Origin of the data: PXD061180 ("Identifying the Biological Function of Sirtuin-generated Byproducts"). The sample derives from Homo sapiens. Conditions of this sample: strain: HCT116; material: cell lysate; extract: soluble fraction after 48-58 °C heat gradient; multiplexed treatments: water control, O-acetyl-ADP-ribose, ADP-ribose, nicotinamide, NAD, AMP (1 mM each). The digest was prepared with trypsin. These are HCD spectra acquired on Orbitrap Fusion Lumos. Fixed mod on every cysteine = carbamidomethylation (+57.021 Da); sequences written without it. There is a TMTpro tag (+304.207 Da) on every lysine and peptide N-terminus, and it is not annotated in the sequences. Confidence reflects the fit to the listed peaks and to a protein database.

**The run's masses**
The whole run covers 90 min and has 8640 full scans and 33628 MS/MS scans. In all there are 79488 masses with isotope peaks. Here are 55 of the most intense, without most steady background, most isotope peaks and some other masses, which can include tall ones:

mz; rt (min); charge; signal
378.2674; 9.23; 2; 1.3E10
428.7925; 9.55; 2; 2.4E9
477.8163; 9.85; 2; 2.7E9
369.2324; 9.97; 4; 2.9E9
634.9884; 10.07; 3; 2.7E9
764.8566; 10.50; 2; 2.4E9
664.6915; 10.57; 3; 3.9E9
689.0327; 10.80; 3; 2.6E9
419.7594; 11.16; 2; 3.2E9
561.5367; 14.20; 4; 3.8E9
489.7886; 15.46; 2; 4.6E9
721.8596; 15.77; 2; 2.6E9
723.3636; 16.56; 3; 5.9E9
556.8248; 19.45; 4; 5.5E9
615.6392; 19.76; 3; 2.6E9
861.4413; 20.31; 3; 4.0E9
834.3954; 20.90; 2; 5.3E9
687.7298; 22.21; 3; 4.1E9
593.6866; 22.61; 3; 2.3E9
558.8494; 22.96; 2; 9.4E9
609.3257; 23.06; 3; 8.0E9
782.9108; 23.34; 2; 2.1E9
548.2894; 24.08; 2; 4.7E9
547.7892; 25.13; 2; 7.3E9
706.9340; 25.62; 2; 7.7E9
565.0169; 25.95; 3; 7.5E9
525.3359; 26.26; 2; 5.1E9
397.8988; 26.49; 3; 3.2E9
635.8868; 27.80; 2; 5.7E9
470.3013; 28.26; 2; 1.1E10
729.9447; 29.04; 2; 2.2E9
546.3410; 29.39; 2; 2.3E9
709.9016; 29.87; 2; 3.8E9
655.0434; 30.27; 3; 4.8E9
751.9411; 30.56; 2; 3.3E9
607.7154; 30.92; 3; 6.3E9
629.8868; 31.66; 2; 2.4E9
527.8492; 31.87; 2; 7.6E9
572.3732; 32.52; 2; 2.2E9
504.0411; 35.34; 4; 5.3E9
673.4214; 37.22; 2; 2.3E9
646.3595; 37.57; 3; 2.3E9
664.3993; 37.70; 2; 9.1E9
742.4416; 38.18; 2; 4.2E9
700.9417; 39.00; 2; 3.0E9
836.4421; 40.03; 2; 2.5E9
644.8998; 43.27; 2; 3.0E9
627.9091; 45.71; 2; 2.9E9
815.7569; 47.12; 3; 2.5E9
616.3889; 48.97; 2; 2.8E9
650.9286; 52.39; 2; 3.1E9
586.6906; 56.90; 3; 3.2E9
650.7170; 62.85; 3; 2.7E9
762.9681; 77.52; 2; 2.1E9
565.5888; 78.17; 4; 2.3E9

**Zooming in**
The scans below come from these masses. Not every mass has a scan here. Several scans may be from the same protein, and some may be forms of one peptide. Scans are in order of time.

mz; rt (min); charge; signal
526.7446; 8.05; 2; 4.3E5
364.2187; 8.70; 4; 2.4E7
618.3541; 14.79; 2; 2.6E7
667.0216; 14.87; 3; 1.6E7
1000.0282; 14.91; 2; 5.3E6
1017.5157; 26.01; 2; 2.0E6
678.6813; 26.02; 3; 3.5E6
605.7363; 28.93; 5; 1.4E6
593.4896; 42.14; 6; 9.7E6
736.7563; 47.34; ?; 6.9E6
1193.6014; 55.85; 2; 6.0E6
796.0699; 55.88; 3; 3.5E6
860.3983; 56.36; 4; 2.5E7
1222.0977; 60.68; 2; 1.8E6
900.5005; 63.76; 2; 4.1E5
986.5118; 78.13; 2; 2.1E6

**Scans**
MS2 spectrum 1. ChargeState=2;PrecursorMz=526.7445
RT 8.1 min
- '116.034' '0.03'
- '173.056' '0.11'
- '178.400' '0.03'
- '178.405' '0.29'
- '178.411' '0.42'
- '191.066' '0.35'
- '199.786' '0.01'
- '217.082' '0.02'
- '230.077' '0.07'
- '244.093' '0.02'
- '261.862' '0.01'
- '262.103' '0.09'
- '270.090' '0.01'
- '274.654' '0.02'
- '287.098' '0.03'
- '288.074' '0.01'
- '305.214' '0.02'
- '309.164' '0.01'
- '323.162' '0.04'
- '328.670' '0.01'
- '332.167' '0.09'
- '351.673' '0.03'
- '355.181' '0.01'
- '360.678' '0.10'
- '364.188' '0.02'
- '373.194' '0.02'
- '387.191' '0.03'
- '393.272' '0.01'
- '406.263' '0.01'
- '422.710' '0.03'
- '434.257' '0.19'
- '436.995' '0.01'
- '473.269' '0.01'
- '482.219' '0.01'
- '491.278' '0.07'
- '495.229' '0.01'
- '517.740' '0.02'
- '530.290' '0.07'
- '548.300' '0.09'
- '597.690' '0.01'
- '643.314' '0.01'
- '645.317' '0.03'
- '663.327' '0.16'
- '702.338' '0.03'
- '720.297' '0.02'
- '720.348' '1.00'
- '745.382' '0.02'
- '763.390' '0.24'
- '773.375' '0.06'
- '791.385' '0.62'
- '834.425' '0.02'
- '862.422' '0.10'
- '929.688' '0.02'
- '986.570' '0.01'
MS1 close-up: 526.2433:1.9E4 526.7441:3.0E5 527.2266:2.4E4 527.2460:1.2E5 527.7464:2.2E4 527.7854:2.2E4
Likeliest peptide: EGGDGAAGD
Conf.: very high, 99%
Matched peaks:
116.034	y1-H2O
173.056	y2-H2O
191.066	y2
230.077	internal GGD
244.093	y3-H2O
262.103	y3
287.098	internal GGDG
305.214	intact tag
406.263	a1
434.257	b1
473.269	b2-H2O
491.278	b2
517.740	p-H2O++
530.290	b3-H2O
548.300	b3
645.317	b4-H2O
663.327	b4
702.338	b5-H2O
720.348	b5
763.390	a6
773.375	b6-H2O
791.385	b6
834.425	a7
862.422	b7

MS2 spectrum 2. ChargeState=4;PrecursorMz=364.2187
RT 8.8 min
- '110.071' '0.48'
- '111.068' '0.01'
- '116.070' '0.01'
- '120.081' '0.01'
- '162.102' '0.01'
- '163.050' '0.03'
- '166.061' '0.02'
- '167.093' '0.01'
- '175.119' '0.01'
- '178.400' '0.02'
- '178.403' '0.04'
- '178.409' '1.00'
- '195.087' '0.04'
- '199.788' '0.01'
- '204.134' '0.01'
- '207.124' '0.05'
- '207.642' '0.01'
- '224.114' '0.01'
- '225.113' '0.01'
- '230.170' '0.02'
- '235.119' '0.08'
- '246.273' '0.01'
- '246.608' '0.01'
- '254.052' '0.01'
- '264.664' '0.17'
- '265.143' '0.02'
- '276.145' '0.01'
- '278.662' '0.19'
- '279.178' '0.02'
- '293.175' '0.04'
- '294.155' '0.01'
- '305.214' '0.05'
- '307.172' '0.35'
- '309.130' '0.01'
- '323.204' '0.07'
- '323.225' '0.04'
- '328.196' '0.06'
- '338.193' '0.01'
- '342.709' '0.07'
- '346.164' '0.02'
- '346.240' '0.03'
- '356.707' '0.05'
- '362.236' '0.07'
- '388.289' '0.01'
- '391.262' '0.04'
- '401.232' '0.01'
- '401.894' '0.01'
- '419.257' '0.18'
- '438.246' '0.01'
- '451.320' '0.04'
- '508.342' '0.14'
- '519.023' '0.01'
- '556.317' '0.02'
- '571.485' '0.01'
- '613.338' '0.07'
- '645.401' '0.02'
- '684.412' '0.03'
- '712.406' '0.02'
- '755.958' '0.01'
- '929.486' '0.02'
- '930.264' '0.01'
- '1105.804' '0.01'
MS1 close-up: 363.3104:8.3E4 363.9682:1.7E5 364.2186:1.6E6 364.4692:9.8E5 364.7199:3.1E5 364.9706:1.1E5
Likeliest peptide: GGHGVPHGK
Conf.: very high, 99%
Matched peaks:
110.071	imm. H
167.093	internal GH-CO
195.087	internal GH
207.124	internal PH-CO
235.119	internal PH
278.662	b3++
294.155	internal HGV
305.214	intact tag
307.172	b4++
323.204	y3++
356.707	b5++
362.236	b1
391.262	a2
419.257	b2
451.320	y1
508.342	y2
556.317	b3
613.338	b4
645.401	y3
684.412	a5
712.406	b5

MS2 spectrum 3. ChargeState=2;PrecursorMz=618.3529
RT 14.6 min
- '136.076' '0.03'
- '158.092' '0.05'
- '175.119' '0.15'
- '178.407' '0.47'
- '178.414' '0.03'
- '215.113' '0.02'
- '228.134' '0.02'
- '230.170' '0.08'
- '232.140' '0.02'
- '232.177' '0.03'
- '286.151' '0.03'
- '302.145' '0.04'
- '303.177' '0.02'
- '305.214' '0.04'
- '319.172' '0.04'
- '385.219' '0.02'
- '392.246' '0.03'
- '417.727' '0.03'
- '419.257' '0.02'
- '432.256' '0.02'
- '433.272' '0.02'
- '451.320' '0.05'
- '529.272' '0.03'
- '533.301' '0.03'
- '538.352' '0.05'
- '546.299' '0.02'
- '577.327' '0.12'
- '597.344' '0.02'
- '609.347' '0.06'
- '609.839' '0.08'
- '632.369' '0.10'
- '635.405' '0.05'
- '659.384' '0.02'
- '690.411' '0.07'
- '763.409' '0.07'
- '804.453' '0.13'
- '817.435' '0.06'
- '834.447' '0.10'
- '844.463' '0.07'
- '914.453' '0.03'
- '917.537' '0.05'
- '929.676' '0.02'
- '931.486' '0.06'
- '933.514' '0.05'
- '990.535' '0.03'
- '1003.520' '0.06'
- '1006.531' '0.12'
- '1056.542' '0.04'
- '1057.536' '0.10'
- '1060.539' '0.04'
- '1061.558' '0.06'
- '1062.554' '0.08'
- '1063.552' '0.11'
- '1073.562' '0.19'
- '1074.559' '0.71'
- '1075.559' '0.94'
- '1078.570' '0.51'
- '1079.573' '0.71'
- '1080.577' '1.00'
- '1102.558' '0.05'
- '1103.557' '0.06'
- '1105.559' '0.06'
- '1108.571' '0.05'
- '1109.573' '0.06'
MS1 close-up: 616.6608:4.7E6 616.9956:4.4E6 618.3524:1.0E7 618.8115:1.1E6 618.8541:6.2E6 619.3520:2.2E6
Likeliest peptide: SGQLNLSGR
Conf.: high, 90%
Matched peaks:
158.092	y1-NH3
175.119	y1
215.113	y2-NH3
232.140	y2
302.145	y3-NH3
305.214	intact tag
319.172	y3
385.219	y7-H2O++
392.246	b1
432.256	y4
529.272	y5-NH3
546.299	y5
577.327	b3
609.347	p-H2O++
609.839	p-NH3++
659.384	y6
690.411	b4
804.453	b5
844.463	y8
917.537	b6

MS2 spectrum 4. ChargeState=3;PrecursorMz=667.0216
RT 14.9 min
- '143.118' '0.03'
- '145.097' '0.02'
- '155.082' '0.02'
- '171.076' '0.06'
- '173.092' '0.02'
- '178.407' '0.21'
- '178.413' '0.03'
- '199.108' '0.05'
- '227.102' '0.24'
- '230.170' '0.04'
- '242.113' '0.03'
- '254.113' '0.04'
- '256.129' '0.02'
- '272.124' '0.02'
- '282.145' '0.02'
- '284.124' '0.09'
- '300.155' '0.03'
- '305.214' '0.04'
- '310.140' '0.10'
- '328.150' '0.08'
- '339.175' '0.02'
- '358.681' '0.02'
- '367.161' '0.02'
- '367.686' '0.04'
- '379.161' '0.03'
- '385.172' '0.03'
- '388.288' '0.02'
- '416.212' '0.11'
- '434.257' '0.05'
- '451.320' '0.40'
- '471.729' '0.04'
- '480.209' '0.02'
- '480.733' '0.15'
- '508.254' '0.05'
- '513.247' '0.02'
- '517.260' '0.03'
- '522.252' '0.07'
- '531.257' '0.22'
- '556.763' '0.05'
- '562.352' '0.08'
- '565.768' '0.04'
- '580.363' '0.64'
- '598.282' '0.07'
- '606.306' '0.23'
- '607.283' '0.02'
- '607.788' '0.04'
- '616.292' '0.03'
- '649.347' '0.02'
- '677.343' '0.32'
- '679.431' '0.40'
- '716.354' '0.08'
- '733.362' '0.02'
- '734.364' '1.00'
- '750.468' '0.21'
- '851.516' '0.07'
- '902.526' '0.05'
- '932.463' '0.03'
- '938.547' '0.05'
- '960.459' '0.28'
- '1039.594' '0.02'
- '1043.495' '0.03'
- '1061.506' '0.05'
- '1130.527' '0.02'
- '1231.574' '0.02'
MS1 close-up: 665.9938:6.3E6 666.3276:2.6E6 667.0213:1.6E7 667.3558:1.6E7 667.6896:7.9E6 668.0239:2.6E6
Likeliest peptide: EGDAGPETSTAVEK
Conf.: very high, 99%
Matched peaks:
145.097	internal TA-CO
155.082	internal GP
173.092	internal TA
199.108	internal PE-CO
227.102	internal PE
282.145	internal AVE-H2O
284.124	internal GPE
300.155	internal AVE
305.214	intact tag
310.140	internal PET-H2O
328.150	internal PET
385.172	internal GPET
434.257	b1
451.320	y1
562.352	y2-H2O
580.363	y2
606.306	b3
649.347	a4
677.343	b4
679.431	y3
716.354	b5-H2O
734.364	b5
750.468	y4
851.516	y5
932.463	a7
938.547	y6
960.459	b7
1039.594	y7
1043.495	b8-H2O
1061.506	b8
1130.527	b9-H2O
1231.574	b10-H2O

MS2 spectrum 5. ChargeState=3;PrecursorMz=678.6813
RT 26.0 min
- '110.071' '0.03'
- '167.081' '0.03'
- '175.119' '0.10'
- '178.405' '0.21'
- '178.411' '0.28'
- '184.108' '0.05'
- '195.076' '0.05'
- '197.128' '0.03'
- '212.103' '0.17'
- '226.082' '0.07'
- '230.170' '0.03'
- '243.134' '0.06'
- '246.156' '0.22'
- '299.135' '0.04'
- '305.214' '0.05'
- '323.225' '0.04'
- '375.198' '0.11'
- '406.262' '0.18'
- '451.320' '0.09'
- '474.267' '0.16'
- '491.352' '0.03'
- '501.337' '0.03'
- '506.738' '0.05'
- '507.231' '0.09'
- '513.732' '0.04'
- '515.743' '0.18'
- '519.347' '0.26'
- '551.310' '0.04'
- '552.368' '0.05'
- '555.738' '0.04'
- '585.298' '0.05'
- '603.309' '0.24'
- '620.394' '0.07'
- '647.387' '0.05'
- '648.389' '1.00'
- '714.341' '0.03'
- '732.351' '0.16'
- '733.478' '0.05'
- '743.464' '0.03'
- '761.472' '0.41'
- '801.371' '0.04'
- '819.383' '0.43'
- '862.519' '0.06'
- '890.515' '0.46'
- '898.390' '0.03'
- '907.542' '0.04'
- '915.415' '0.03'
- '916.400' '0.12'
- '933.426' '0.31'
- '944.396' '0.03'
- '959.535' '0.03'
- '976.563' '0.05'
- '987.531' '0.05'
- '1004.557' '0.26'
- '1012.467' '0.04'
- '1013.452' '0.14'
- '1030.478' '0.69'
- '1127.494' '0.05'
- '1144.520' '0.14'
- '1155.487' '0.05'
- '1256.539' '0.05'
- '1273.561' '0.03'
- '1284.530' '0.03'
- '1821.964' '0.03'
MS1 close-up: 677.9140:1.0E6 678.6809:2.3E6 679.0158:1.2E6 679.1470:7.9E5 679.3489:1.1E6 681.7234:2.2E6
Likeliest peptide: TIELENPNSEEVEAR
Conf.: very high, 99%
Matched peaks:
175.119	y1
184.108	internal NP-CO
212.103	internal NP
243.134	internal IE
246.156	y2
299.135	internal PNS
305.214	intact tag
375.198	y3
406.262	b1
474.267	y4
491.352	a2
501.337	b2-H2O
506.738	y9-H2O++
507.231	y9-NH3++
515.743	y9++
519.347	b2
585.298	y5-H2O
603.309	y5
620.394	a3
648.389	b3
714.341	y6-H2O
732.351	y6
733.478	a4
743.464	b4-H2O
761.472	b4
801.371	y7-H2O
819.383	y7
862.519	a5
890.515	b5
915.415	y8-H2O
916.400	y8-NH3
933.426	y8
976.563	a6
987.531	b6-NH3
1004.557	b6
1012.467	y9-H2O
1013.452	y9-NH3
1030.478	y9
1127.494	y10-NH3
1144.520	y10
1256.539	y11-NH3
1273.561	y11

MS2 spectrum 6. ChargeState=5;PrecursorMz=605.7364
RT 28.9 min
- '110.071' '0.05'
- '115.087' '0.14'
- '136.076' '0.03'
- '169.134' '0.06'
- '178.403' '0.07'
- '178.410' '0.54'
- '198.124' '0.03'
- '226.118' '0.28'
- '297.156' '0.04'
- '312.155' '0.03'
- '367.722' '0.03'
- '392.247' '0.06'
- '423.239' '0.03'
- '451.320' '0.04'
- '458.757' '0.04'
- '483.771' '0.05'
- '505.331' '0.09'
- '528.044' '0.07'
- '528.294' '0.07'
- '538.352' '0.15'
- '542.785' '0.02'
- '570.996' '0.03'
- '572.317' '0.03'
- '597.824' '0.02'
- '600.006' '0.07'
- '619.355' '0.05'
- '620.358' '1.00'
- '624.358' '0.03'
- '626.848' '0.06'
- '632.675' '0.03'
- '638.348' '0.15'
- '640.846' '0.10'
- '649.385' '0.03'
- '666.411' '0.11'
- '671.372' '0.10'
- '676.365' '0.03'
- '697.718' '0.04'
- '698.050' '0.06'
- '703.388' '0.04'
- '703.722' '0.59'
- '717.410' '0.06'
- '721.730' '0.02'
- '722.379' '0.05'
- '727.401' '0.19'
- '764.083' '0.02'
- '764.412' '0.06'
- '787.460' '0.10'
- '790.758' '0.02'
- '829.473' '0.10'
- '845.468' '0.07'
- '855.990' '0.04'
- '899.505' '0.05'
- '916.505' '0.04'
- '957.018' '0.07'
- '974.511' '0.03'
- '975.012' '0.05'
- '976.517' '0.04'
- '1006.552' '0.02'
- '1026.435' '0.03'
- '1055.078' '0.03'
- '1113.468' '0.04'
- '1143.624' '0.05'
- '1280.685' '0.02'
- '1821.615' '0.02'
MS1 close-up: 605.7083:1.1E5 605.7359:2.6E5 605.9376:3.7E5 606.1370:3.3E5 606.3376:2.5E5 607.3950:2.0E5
Likeliest peptide: SLDPQAPVDSHGLRPALHYQSK
Conf.: very high, 99%
Matched peaks:
110.071	imm. H
136.076	imm. Y
198.124	internal PQ-CO
226.118	internal PQ
297.156	internal PQA
312.155	internal PVD
392.247	b1
451.320	y1
483.771	y5++
505.331	b2
538.352	y2
570.996	y12+++
600.006	y13+++
620.358	b3
624.358	y8++
638.348	y14+++
649.385	y3-NH3
666.411	y3
671.372	y15+++
703.722	y16+++
717.410	b4
727.401	y17+++
787.460	y11++
829.473	y4
845.468	b5
855.990	y12++
899.505	y13++
916.505	b6
957.018	y14++
1006.552	y15++
1055.078	y16++

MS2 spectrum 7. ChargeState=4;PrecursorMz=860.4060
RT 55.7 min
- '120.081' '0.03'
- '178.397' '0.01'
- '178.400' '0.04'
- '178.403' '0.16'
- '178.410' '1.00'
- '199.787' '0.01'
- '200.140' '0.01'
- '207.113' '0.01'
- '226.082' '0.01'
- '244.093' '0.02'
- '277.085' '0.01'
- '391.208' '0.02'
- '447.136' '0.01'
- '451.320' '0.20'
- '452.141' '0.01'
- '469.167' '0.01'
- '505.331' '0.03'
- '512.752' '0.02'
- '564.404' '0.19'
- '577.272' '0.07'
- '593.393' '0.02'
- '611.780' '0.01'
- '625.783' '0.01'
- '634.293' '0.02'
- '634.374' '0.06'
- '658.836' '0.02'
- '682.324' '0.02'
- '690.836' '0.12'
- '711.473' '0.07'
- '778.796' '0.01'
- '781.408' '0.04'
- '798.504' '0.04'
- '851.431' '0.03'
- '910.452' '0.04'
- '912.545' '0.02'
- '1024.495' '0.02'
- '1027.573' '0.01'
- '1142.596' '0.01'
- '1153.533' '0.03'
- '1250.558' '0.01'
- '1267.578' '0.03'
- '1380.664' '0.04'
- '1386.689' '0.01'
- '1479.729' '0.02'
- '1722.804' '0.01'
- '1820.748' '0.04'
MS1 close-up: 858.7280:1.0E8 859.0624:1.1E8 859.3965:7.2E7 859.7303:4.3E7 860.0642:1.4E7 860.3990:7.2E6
Likeliest peptide: SLEM[+15.9949]ENENLVENGADSDEDDNSFLK
Conf.: very high, 99%
Matched peaks:
120.081	imm. F
244.093	internal GAD
447.136	internal DSDE
451.320	y1
505.331	b2
564.404	y2
634.374	b3
711.473	y3
781.408	b4
798.504	y4
910.452	b5
912.545	y5
1024.495	b6
1027.573	y6
1142.596	y7
1153.533	b7
1250.558	b8-NH3
1267.578	b8
1380.664	b9
1479.729	b10
1722.804	b12

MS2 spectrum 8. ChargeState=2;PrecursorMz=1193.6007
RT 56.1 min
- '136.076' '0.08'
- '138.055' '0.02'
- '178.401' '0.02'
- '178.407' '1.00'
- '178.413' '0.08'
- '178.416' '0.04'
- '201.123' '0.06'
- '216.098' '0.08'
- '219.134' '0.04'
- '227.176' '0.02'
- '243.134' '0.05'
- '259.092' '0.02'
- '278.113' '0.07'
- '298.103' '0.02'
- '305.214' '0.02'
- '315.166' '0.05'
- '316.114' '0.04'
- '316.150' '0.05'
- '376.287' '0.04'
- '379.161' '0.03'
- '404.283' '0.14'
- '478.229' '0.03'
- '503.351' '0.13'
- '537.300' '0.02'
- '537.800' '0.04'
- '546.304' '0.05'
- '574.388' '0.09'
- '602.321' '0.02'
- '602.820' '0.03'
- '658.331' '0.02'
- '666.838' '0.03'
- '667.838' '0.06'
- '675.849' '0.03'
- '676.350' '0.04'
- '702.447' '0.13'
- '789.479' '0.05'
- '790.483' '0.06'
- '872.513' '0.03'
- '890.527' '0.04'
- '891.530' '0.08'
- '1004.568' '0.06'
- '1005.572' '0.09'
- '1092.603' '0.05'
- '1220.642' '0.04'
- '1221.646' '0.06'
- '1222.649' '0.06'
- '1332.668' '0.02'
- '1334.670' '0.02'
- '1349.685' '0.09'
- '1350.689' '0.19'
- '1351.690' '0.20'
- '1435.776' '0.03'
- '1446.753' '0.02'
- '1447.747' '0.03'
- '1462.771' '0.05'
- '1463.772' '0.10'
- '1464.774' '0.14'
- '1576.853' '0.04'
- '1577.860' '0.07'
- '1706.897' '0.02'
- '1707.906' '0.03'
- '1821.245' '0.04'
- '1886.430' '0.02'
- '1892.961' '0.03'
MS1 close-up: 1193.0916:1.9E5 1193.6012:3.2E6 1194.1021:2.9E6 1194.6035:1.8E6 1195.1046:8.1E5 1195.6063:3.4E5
Likeliest peptide: VVAQSTNSEEIIEGEYNTV
Conf.: very high, 99%
Matched peaks:
136.076	imm. Y
201.123	y2-H2O
219.134	y2
298.103	internal EGE-H2O
305.214	intact tag
315.166	y3-H2O
316.114	internal EGE
316.150	y3-NH3
376.287	a1
379.161	internal YNT
404.283	b1
478.229	y4-H2O
503.351	b2
574.388	b3
702.447	b4
789.479	b5
872.513	b6-H2O
890.527	b6
1004.568	b7
1220.642	b9
1221.646	b9 isotope
1222.649	b9 2nd isotope
1332.668	b10-NH3
1349.685	b10
1462.771	b11

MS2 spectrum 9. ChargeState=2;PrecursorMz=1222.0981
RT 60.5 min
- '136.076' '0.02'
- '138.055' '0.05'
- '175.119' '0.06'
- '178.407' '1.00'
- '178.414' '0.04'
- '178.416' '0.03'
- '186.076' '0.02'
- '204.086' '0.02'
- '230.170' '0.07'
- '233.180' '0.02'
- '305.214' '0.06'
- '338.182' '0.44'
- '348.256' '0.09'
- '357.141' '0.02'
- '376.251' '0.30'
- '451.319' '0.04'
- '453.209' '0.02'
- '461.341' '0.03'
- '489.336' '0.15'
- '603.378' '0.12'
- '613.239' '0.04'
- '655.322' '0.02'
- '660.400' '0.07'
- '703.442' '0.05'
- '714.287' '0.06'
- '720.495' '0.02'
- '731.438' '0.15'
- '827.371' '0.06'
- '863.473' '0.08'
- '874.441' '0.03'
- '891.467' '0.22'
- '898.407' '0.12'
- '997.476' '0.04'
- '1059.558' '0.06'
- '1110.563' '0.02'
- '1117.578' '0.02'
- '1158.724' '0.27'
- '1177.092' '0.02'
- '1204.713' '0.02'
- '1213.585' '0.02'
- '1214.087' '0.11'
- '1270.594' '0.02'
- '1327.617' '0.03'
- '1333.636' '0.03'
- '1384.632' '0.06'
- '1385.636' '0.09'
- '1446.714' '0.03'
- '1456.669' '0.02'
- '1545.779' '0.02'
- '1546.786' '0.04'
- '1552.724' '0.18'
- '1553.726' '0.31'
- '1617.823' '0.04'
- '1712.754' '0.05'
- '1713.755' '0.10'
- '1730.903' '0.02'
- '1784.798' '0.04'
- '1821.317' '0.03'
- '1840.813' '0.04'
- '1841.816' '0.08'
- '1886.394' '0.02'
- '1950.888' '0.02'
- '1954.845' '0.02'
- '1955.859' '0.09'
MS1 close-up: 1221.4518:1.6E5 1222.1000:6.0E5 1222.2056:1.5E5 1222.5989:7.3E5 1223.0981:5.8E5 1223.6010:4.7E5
Likeliest peptide: AINGACPAGGCLVALTCDYR
Conf.: very high, 99%
Matched peaks:
136.076	imm. Y
175.119	y1
305.214	intact tag
338.182	y2
348.256	a1
376.251	b1
453.209	y3
461.341	a2
489.336	b2
603.378	b3
613.239	y4
660.400	b4
703.442	a5
714.287	y5
731.438	b5
827.371	y6
863.473	a6
874.441	b6-NH3
891.467	b6
898.407	y7
997.476	y8
1059.558	b8
1110.563	y9
1213.585	p-NH3++
1270.594	y10
1327.617	y11
1333.636	b11
1384.632	y12
1385.636	y12 isotope
1446.714	b12
1545.779	b13
1552.724	y14
1553.726	y14 isotope
1712.754	y15
1713.755	y15 isotope
1840.813	y17
1954.845	y18

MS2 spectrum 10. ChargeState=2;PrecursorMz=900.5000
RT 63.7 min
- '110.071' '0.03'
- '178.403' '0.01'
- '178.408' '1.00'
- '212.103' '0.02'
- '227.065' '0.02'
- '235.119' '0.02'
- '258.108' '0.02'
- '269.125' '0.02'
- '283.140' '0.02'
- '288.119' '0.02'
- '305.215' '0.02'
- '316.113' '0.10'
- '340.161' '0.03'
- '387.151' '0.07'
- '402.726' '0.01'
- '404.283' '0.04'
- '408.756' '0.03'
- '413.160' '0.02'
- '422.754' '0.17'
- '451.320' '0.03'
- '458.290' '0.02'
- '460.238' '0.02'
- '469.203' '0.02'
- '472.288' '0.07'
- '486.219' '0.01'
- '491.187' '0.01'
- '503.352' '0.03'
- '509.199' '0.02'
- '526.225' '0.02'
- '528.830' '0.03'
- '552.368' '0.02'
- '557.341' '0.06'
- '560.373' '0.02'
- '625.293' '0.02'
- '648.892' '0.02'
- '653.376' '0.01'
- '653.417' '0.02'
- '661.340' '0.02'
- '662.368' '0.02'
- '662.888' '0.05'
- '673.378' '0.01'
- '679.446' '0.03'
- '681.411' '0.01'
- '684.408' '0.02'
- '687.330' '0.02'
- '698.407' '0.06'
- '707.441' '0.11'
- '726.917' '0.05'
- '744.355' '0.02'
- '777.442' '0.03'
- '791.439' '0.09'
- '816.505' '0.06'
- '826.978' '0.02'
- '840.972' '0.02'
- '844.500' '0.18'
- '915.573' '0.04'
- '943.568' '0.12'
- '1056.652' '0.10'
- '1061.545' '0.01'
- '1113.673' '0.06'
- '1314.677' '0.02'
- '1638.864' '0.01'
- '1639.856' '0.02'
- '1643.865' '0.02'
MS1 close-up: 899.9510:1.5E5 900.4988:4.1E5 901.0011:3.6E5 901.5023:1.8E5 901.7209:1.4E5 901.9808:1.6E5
Likeliest peptide: VVGFHVLGPNAGEVT
Conf.: very high, 99%
Matched peaks:
110.071	imm. H
258.108	internal AGE
269.125	internal GPN
283.140	internal PNA
305.215	intact tag
340.161	internal GPNA
404.283	b1
469.203	internal PNAGE
503.352	b2
528.830	b7++
557.341	b8++
560.373	b3
662.888	b10++
679.446	a4
687.330	y7
698.407	b11++
707.441	b4
726.917	b12++
744.355	y8
791.439	b13++
816.505	a5
840.972	b14++
844.500	b5
915.573	a6
943.568	b6
1056.652	b7
1113.673	b8

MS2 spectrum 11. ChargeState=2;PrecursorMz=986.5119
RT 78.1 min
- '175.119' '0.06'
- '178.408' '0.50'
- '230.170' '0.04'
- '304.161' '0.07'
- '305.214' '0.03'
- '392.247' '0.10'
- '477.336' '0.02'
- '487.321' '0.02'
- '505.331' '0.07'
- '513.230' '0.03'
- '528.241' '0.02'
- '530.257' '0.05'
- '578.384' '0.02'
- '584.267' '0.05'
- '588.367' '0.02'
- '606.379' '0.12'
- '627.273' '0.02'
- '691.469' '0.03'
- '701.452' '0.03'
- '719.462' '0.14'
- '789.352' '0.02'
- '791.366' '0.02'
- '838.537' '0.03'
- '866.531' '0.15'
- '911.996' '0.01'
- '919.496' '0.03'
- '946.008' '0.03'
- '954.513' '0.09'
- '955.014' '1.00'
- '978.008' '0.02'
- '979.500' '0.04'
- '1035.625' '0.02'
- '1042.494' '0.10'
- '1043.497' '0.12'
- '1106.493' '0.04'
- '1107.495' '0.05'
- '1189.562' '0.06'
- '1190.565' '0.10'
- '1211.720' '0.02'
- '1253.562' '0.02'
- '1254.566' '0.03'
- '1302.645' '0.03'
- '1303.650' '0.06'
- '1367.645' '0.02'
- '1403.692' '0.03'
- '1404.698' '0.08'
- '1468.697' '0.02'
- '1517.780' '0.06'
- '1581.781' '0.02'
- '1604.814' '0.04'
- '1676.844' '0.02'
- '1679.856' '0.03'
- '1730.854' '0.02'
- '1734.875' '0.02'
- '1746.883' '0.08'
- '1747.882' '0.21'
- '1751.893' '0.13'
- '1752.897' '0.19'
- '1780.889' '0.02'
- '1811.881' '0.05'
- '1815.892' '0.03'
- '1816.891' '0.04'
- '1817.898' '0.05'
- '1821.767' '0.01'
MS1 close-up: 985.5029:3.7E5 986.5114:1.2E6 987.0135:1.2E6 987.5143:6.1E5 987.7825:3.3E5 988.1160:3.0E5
Likeliest peptide: SLTIFPAM[+15.9949]FNPEER
Conf.: very high, 98%
Matched peaks:
175.119	y1
304.161	y2
305.214	intact tag
392.247	b1
477.336	a2
487.321	b2-H2O
505.331	b2
513.230	y4-NH3
530.257	y4
578.384	a3
588.367	b3-H2O
606.379	b3
691.469	a4
701.452	b4-H2O
719.462	b4
791.366	y6
838.537	a5
866.531	b5
954.513	p-CH4SO++
978.008	p-NH3++
1042.494	y9-CH4SO
1043.497	y9-CH4SO isotope
1106.493	y9
1107.495	y9 isotope
1189.562	y10-CH4SO
1253.562	y10
1302.645	y11-CH4SO
1403.692	y12-CH4SO
1780.889	b13-NH3

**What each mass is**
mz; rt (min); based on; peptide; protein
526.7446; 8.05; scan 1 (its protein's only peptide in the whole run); EGGDGAAGD; PDAP1 (rests on one peptide)
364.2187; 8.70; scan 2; GGHGVPHGK; CEP170
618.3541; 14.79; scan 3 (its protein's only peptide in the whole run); SGQLNLSGR; LRRC40 (rests on one peptide)
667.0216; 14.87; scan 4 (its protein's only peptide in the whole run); EGDAGPETSTAVEK; TMEM128 (rests on one peptide)
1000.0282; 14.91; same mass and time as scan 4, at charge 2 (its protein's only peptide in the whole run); EGDAGPETSTAVEK; TMEM128 (rests on one peptide)
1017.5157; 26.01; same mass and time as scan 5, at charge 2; TIELENPNSEEVEAR; CEP170
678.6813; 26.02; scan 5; TIELENPNSEEVEAR; CEP170
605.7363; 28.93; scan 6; SLDPQAPVDSHGLRPALHYQSK; ITGA5
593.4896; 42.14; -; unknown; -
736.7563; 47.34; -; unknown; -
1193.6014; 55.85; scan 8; VVAQSTNSEEIIEGEYNTV; TXNRD1
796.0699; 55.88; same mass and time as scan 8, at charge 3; VVAQSTNSEEIIEGEYNTV; TXNRD1
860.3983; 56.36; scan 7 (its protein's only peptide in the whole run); SLEM[+15.9949]ENENLVENGADSDEDDNSFLK; LIMA1 (rests on one peptide)
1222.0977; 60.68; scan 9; AINGACPAGGCLVALTCDYR; ECI1
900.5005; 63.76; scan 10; VVGFHVLGPNAGEVT; TXNRD1
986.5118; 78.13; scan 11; SLTIFPAM[+15.9949]FNPEER; ITGA5

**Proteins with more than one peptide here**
- Scans 2 and 5: 2 peptides of Centrosomal protein of 170 kDa (CEP170, Q5SW79). These scans cover residues 432-440 and 503-517 of its 1584 residues.
- Scans 6 and 11: 2 peptides of Integrin alpha-5 (ITGA5, P08648). These scans cover residues 498-511 and 611-632 of its 1049 residues.
- Scans 8 and 10: 2 peptides of Thioredoxin reductase 1, cytoplasmic (TXNRD1, Q16881). These scans cover residues 419-437 and 585-599 of its 649 residues.